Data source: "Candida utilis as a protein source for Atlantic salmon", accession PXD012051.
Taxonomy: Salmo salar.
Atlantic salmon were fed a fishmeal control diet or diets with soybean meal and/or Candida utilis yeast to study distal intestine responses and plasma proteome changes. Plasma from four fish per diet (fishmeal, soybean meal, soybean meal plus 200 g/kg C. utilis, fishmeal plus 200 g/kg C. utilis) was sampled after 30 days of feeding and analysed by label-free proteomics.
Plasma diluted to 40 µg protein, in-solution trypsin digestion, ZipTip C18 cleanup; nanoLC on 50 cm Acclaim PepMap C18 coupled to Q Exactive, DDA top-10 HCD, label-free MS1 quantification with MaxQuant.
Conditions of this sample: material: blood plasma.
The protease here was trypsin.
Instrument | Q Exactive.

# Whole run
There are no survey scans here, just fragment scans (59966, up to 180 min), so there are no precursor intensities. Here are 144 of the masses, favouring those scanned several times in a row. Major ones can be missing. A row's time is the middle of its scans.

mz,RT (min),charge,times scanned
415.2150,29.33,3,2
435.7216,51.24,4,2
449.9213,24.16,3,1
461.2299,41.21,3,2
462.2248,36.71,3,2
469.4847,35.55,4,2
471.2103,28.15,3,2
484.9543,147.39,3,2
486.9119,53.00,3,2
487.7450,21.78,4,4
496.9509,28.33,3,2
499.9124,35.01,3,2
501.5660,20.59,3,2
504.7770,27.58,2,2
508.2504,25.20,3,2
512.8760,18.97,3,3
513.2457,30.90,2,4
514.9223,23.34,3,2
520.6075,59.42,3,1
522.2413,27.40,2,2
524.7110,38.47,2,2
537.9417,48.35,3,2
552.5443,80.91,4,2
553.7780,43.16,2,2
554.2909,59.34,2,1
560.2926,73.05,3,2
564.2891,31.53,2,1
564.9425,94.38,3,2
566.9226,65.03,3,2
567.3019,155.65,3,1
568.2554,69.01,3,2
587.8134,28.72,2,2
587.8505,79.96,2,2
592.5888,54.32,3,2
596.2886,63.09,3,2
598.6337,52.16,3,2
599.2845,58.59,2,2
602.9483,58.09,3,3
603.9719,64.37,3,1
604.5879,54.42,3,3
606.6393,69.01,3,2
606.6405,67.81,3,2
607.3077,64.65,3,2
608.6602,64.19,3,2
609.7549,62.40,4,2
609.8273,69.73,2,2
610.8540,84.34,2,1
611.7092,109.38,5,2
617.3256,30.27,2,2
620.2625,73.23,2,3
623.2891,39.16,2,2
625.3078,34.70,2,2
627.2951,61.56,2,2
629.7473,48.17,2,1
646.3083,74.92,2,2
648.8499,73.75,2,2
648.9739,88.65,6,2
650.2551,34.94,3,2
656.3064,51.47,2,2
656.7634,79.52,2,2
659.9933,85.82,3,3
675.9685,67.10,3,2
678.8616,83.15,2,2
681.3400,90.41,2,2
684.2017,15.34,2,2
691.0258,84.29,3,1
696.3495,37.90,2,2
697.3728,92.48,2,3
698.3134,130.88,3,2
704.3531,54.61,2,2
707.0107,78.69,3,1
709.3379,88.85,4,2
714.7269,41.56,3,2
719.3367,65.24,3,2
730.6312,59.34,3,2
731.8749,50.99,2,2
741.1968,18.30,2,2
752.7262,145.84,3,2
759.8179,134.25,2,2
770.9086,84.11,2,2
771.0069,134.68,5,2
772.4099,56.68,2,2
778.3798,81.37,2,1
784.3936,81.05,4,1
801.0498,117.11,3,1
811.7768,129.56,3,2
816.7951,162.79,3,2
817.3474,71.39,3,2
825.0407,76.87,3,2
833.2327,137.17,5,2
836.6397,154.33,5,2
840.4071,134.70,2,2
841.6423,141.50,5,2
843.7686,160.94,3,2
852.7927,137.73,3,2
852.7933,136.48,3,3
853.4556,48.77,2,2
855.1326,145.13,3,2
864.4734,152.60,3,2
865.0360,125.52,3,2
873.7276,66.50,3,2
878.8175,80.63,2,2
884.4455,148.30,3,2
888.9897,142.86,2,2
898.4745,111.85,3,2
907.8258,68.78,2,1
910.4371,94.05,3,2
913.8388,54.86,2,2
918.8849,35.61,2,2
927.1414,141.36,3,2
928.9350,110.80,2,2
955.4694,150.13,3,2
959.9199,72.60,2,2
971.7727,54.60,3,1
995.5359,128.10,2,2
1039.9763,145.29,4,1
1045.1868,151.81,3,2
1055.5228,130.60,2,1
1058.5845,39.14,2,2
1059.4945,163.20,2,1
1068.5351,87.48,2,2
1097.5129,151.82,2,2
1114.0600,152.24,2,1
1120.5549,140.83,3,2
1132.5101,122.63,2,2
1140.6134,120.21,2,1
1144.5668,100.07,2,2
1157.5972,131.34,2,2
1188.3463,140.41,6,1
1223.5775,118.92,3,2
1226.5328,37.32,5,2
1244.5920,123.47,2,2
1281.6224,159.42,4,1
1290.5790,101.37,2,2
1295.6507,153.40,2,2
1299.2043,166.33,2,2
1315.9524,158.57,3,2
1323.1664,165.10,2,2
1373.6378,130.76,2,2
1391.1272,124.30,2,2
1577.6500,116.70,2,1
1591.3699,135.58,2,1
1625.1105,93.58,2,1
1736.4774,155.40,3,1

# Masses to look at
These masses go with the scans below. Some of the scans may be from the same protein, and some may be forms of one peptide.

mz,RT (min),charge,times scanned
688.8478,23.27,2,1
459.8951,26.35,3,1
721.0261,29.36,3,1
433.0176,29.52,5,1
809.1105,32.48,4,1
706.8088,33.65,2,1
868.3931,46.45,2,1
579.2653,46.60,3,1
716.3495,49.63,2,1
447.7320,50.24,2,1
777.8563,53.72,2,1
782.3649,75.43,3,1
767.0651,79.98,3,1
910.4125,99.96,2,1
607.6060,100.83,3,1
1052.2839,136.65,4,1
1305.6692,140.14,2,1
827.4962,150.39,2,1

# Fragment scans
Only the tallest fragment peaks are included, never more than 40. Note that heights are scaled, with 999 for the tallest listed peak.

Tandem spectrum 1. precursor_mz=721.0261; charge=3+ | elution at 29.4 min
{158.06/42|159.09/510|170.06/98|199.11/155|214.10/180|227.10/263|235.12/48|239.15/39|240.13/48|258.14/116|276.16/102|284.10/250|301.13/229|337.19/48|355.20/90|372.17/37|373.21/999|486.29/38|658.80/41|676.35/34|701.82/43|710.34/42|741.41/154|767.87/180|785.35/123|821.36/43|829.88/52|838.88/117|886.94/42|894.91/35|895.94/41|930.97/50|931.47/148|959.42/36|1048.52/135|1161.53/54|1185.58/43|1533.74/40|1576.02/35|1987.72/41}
Best match: WNAQKPHNHGYSPSALPEK
Confidence: 99%
From: Plasminogen (plg, A0A1S3S8H0)
What each peak is:
Imm-W	159.09
internal PE-CO	199.11
internal PE	227.10
internal PH	235.12
y(2)-H2O	258.14
y(2)	276.16
b(2)-NH3	284.10
b(2)	301.13
y(3)-H2O	355.20
b(3)	372.17
y(3)	373.21
y(4)	486.29
b(11)-NH3++	658.80
b(12)-H2O++	701.82
y(13)-NH3++	710.34
y(7)	741.41
b(15)-NH3++	829.88
y(16)-NH3++	886.94
y(17)++	930.97
y(10)	1048.52
y(11)	1185.58
y(14)	1533.74

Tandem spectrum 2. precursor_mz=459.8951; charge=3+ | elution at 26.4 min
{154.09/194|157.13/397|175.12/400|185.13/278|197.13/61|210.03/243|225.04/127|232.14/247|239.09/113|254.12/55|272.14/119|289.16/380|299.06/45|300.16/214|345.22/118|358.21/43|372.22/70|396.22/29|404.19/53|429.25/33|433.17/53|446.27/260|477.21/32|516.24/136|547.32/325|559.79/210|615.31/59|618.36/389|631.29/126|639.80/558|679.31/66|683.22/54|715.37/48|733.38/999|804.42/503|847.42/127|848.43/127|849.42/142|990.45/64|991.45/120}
Best match: VC(cam)NRPAYLDNR
Confidence: 85%
From: Plasminogen (LOC106571394, A0A1S3MAB2)
What each peak is:
y(1)	175.12
y(2)-NH3	272.14
y(2)	289.16
y(3)	404.19
y(9)++	559.79
y(10)-NH3++	631.29
y(10)++	639.80
y(7)	848.43

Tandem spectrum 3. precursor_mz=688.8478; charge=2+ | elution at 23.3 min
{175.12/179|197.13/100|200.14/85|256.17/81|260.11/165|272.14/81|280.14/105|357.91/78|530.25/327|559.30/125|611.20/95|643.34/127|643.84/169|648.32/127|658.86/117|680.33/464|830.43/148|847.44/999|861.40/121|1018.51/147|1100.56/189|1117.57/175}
Best match: VC(cam)NRPAYLNNR
Confidence: 90%
From: Plasminogen (plg, A0A1S3S8H0)
What each peak is:
y(1)	175.12
b(2)	260.11
y(2)-NH3	272.14
b(4)	530.25
y(9)++	559.30
p-NH3++	680.33
y(7)	847.44
b(7)	861.40
y(9)-NH3	1100.56

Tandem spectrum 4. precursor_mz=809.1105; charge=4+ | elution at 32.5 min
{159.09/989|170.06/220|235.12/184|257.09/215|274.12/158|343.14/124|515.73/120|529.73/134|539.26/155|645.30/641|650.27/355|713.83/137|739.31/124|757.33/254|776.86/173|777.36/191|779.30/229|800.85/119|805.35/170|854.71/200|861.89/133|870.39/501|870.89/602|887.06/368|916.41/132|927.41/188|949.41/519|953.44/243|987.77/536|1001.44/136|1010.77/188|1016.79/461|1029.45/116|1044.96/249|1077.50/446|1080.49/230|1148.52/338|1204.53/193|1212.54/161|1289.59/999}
Best match: WSSQSPHQHASFNPESHPDKGLESNNC(cam)R
Confidence: 90%
From: Plasminogen (plg, A0A1S3S8H0)
What each peak is:
Imm-W	159.09
internal PH	235.12
b(2)	274.12
b(3)-H2O	343.14
b(9)-NH3++	529.73
y(9)++	539.26
y(11)++	645.30
y(5)	650.27
y(12)++	713.83
b(13)-NH3++	739.31
y(13)++	757.33
y(6)	779.30
y(15)-NH3++	861.89
y(15)++	870.39
y(15)++ M+1	870.89
y(16)++	927.41
y(8)	949.41
y(9)	1077.50
y(20)++	1148.52
y(21)++	1212.54
y(11)	1289.59

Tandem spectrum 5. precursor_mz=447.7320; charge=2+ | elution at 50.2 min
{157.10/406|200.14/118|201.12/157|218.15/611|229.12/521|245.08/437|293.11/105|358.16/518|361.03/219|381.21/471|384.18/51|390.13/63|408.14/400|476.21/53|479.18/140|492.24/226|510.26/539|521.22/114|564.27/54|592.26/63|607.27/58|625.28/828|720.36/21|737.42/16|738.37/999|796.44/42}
Best match: GVLDEYAK
Confidence: 99%
From: Plasminogen (plg, A0A1S3S8H0)
What each peak is:
b(2)	157.10
y(2)-H2O	200.14
y(2)-NH3	201.12
y(2)	218.15
internal LD	229.12
internal DE	245.08
internal EY	293.11
internal LDE	358.16
y(3)	381.21
internal DEY-H2O	390.13
internal DEY	408.14
internal DEYA	479.18
y(4)-H2O	492.24
y(4)	510.26
internal LDEY	521.22
y(5)-H2O	607.27
y(5)	625.28
y(6)-H2O	720.36
y(6)	738.37

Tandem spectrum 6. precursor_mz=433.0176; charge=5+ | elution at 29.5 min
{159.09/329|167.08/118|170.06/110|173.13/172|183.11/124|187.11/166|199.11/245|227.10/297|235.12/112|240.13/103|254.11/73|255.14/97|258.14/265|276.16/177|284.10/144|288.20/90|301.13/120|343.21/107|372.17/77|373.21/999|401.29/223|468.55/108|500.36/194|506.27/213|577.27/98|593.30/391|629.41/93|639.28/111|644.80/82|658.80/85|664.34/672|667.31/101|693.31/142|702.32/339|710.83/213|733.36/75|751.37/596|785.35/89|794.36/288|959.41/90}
Same neutral mass as scan 1, in a different charge state and at about the same time. Shared peaks include that scan's b(2), b(3), y(2) and y(3).
Best match: WNAQKPHNHGYSPSALPEK
Confidence: 90%
From: Plasminogen (plg, A0A1S3S8H0)
What each peak is:
Imm-W	159.09
y(3)++	187.11
internal PE-CO	199.11
internal PE	227.10
internal PH	235.12
y(2)-H2O	258.14
y(2)	276.16
b(2)-NH3	284.10
b(2)	301.13
b(3)	372.17
y(3)	373.21
b(10)-NH3++	577.27
y(11)++	593.30
b(11)-NH3++	658.80
b(11)++	667.31
b(12)-NH3++	702.32
b(12)++	710.83
b(14)-NH3++	794.36
Probably co-isolated: LSASYAPR (2+), giving y(3) 343.21, y(4) 506.27, y(6) 664.34, y(7) 751.37

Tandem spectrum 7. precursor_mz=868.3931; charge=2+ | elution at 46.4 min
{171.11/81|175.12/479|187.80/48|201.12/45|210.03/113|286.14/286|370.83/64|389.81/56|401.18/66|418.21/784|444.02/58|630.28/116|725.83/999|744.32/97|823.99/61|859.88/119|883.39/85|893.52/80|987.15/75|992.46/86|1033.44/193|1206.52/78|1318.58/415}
Best match: GLDLNYC(cam)RNPDNER
Confidence: 90%
From: Plasminogen (plg, A0A1S3S8H0)
What each peak is:
b(2)	171.11
y(1)	175.12
b(3)	286.14
y(3)-NH3	401.18
y(3)	418.21
y(5)	630.28
y(11)++	725.83
y(6)	744.32
p-NH3++	859.88
b(8)	992.46
b(11)	1318.58

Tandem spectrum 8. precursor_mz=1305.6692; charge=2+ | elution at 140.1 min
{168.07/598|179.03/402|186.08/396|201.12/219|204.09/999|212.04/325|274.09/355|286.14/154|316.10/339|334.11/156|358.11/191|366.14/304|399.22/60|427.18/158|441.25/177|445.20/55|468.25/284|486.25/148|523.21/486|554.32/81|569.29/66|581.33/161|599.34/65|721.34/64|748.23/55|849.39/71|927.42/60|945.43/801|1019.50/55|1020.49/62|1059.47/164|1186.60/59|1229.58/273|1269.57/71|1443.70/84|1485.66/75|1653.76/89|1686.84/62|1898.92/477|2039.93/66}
Best match: ISIGDLLPDSGVTLGLNPPLDGC(cam)MR
Confidence: 90%
From: Vitamin K-dependent protein S isoform X1 (LOC106612582, A0A1S3SYC9)
What each peak is:
b(2)	201.12
internal IGD	286.14
internal IGDL	399.22
b(5)-H2O	468.25
b(5)	486.25
y(4)	523.21
b(6)-H2O	581.33
b(6)	599.34
y(8)-H2O	927.42
y(8)	945.43
y(9)	1059.47
y(11)	1229.58
y(13)	1443.70
y(16)	1686.84
y(18)	1898.92

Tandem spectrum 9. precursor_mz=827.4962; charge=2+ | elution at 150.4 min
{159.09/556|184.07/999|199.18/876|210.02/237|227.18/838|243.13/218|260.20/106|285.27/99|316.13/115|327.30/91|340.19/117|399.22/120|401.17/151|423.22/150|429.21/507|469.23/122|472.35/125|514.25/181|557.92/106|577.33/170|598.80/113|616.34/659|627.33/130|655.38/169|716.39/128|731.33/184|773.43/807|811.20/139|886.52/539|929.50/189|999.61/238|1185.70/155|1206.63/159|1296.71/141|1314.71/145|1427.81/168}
Best match: LIIEWLLGDEVLLK
Confidence: 99%
From: Vascular cell adhesion protein 1 isoform X1 (LOC106598299, A0A1S3QXK6)
What each peak is:
Imm-W	159.09
a(2)	199.18
b(2)	227.18
internal IE	243.13
y(2)	260.20
internal EW	316.13
internal LLGD	399.22
internal IEW	429.21
y(4)	472.35
b(5)	655.38
y(7)	773.43
y(8)	886.52
y(9)	999.61
y(10)	1185.70
y(11)-H2O	1296.71
y(11)	1314.71
y(12)	1427.81

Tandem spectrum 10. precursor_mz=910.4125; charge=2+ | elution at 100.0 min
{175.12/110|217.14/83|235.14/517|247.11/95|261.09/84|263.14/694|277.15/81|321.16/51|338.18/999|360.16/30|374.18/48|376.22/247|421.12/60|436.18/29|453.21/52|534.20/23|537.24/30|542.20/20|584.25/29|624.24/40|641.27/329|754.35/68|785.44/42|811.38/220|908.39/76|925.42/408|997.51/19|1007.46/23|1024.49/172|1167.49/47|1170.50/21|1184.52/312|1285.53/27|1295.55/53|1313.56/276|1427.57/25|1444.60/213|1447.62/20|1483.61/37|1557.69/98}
Best match: VYLMEC(cam)VNGIGMDYR
Confidence: 99%
From: Plasminogen (plg, A0A1S3S8H0)
What each peak is:
y(1)	175.12
a(2)	235.14
internal ME	261.09
b(2)	263.14
internal YL	277.15
y(2)-NH3	321.16
y(2)	338.18
b(3)	376.22
internal MEC(cam)	421.12
y(3)-NH3	436.18
y(3)	453.21
internal LMEC(cam)	534.20
internal YLME	537.24
y(4)	584.25
y(5)-NH3	624.24
y(5)	641.27
y(6)	754.35
y(7)	811.38
y(8)-NH3	908.39
y(8)	925.42
y(9)-NH3	1007.46
y(9)	1024.49
y(10)-NH3	1167.49
y(10)	1184.52
y(11)-H2O	1295.55
y(11)	1313.56
y(12)-NH3	1427.57
y(12)	1444.60
y(13)	1557.69

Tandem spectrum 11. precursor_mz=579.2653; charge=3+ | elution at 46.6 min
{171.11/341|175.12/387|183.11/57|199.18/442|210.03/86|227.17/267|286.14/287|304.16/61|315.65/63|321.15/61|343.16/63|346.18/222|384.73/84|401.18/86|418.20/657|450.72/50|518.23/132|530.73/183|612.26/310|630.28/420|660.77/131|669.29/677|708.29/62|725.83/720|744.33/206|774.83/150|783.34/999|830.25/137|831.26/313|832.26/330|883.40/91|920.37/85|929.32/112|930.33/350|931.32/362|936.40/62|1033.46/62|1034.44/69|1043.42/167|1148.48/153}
Same neutral mass as scan 7, in a different charge state and at about the same time. The peaks in common include that scan's b(2), b(3), y(1), y(3), y(5), y(6) and y(11)++.
Best match: GLDLNYC(cam)RNPDNER
Confidence: 99%
From: Plasminogen (plg, A0A1S3S8H0)
What each peak is:
b(2)	171.11
y(1)	175.12
b(3)	286.14
y(2)	304.16
y(5)++	315.65
internal DLN	343.16
y(3)-NH3	401.18
y(3)	418.20
y(7)++	450.72
y(8)++	530.73
y(9)++	612.26
y(5)	630.28
y(10)-NH3++	660.77
y(10)++	669.29
y(11)++	725.83
y(6)	744.33
y(12)-NH3++	774.83
y(12)++	783.34
y(7)-NH3	883.40
y(8)-NH3	1043.42

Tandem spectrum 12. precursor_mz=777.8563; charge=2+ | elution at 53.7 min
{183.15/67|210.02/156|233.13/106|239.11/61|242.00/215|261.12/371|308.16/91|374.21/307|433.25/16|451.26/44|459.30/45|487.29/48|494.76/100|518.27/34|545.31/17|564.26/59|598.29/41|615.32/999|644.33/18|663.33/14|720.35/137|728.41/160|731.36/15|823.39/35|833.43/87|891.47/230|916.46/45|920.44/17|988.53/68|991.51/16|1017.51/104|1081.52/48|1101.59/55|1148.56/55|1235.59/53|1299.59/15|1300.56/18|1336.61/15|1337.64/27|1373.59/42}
Best match: GPTSMTM(ox)LGVTC(cam)QR
Confidence: 85%
From: Plasminogen (plg, A0A1S3S8H0)
What each peak is:
y(4)	564.26
y(5)	663.33
y(6)	720.35
y(7)	833.43
y(9)-CH4SO	1017.51
y(9)	1081.52
y(10)-CH4SO	1148.56
y(11)-CH4SO	1235.59
y(11)	1299.59

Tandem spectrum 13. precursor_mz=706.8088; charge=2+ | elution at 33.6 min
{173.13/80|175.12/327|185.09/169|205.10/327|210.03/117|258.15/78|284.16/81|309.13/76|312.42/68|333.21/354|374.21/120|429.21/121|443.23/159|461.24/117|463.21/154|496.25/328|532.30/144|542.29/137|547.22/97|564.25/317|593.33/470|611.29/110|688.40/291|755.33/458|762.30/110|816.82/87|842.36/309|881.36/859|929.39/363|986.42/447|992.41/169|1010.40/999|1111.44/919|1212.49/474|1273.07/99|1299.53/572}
Best match: ISTTEN(-nh3)GYTC(cam)QR
Confidence: 70%
From: Plasminogen (plg, A0A1S3S8H0), if the peptide is right
What each peak is:
a(2)	173.13
y(1)	175.12
b(3)-H2O	284.16
y(3)	463.21
y(4)	564.25
y(7)	881.36
y(8)	1010.40
y(9)	1111.44
y(10)	1212.49
y(11)	1299.53

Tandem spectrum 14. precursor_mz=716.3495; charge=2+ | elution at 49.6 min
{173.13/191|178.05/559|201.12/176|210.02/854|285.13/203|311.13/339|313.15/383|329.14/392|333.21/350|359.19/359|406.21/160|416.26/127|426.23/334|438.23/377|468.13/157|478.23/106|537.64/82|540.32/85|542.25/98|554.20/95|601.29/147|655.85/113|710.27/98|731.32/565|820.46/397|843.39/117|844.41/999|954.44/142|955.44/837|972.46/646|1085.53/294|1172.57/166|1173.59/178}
Best match: unknown

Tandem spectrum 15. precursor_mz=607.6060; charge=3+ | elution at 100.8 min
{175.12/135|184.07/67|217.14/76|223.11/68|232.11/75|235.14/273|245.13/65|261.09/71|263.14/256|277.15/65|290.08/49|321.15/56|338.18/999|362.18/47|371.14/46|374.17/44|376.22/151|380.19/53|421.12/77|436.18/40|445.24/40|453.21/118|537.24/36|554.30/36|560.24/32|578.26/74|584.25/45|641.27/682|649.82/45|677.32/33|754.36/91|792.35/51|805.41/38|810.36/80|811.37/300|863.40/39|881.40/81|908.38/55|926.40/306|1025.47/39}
Relative to scan 10, the neutral mass is about 0.99 Da heavier. The peaks in common include that scan's b(3), y(1), y(2), y(3), y(4), y(5), y(6) and y(7). Shifted by that mass: that scan's y(8) to 926.40, y(9) to 1025.47.
Best match: VYLMEC(cam)VN(deam)GIGMDYR
Confidence: 99%
From: Plasminogen (plg, A0A1S3S8H0)
What each peak is:
y(1)	175.12
a(2)	235.14
b(2)-H2O	245.13
internal ME	261.09
b(2)	263.14
internal YL	277.15
internal EC(cam)	290.08
y(2)-NH3	321.15
y(2)	338.18
internal LME	374.17
b(3)	376.22
internal MEC(cam)	421.12
y(3)-NH3	436.18
y(3)	453.21
internal YLME	537.24
y(4)	584.25
y(5)	641.27
y(6)	754.36
y(7)	811.37
y(8)	926.40
y(9)	1025.47

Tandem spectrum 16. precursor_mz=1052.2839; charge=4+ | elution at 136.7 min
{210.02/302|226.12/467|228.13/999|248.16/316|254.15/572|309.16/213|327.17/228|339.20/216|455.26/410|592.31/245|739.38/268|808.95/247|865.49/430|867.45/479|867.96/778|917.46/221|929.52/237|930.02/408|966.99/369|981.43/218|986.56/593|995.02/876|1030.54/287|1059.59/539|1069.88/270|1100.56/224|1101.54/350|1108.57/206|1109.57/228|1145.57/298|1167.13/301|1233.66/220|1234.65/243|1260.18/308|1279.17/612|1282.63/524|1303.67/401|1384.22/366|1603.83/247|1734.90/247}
Best match: GTLFWSGSYPQTLC(cam)SGESQFLQLQVRPGQLVFGMGVTK selected as M+2
Confidence: 90%
From: Vitamin K-dependent protein S isoform X1 (LOC106612582, A0A1S3SYC9)
What each peak is:
y(2)	248.16
b(3)-H2O	254.15
internal PQT-H2O	309.16
internal PQT	327.17
y(6)	592.31
y(7)	739.38
y(15)++	808.95
y(16)++	865.49
y(17)++	929.52
y(17)++ M+1	930.02
b(9)-H2O	981.43
y(19)++	1059.59
y(21)++	1167.13
y(12)	1233.66
y(12) M+1	1234.65
y(23)++	1260.18
y(24)++	1303.67

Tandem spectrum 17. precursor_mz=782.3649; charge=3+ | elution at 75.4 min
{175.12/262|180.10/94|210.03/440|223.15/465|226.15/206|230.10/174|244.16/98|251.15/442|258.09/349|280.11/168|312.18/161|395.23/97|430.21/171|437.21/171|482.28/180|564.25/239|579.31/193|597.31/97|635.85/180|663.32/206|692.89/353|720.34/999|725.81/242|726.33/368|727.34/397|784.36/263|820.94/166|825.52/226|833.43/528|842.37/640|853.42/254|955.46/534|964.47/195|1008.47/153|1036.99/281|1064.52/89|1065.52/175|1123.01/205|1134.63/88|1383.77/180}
Best match: VGN(deam)GGTYRGPTSMTMLGVTC(cam)QR selected as M+1
Confidence: 90%
From: Plasminogen (plg, A0A1S3S8H0)
What each peak is:
y(1)	175.12
y(4)	564.25
y(5)	663.32
y(6)	720.34
y(7)	833.43
y(8)	964.47
y(18)++	1008.47
y(19)++	1036.99
y(9)	1065.52
y(21)++	1123.01

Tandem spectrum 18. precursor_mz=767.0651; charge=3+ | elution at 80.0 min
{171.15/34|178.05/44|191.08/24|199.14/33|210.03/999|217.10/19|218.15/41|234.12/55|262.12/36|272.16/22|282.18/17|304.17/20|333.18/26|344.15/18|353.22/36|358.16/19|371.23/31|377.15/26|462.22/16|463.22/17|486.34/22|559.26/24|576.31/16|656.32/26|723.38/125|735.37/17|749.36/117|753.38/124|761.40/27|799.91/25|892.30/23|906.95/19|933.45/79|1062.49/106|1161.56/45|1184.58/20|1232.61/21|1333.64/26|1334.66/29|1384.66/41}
Best match: DLEAFNSRVLQDFILIC(cam)SR selected as M+3
Confidence: 30%
From: Origin recognition complex subunit 3 (orc3, A0A1S3L6Z1), if the peptide is right
What each peak is:
b(3)	358.16
y(9)++	576.31
b(8)	933.45

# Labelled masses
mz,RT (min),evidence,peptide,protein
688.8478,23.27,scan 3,VC(cam)NRPAYLNNR,plg
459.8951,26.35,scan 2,VC(cam)NRPAYLDNR,Plasminogen (A0A1S3MAB2)
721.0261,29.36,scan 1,WNAQKPHNHGYSPSALPEK,plg
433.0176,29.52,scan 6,WNAQKPHNHGYSPSALPEK,plg
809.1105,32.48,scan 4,WSSQSPHQHASFNPESHPDKGLESNNC(cam)R,plg
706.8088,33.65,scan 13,ISTTEN(-nh3)GYTC(cam)QR (uncertain),"plg, if the peptide is right"
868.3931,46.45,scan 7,GLDLNYC(cam)RNPDNER,plg
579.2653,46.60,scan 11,GLDLNYC(cam)RNPDNER,plg
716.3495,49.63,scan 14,unassigned,-
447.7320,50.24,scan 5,GVLDEYAK,plg
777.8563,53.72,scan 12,GPTSMTM(ox)LGVTC(cam)QR,plg
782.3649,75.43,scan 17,VGN(deam)GGTYRGPTSMTMLGVTC(cam)QR selected as M+1,plg
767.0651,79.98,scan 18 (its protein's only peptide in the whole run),DLEAFNSRVLQDFILIC(cam)SR selected as M+3 (only a guess),"orc3, if the peptide is right (rests on one peptide)"
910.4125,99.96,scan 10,VYLMEC(cam)VNGIGMDYR,plg
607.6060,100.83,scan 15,VYLMEC(cam)VN(deam)GIGMDYR,plg
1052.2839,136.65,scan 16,GTLFWSGSYPQTLC(cam)SGESQFLQLQVRPGQLVFGMGVTK selected as M+2,Vitamin K-dependent protein S isoform X1 (A0A1S3SYC9)
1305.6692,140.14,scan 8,ISIGDLLPDSGVTLGLNPPLDGC(cam)MR,Vitamin K-dependent protein S isoform X1 (A0A1S3SYC9)
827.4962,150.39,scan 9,LIIEWLLGDEVLLK,Vascular cell adhesion protein 1 isoform X1 (A0A1S3QXK6)

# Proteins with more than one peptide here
- Scans 1, 3, 4, 5, 6, 7, 10, 11, 12, 15 and 17: 8 peptides of Plasminogen (plg, A0A1S3S8H0). These scans cover residues 19-26, 97-111, 208-226, 317-330, 479-528 and 722-732 of its 805 residues. Scan 13 may belong here too.
- Scans 8 and 16: 2 peptides of Vitamin K-dependent protein S isoform X1 (LOC106612582, A0A1S3SYC9). These scans cover residues 188-212 and 315-352 of its 428 residues.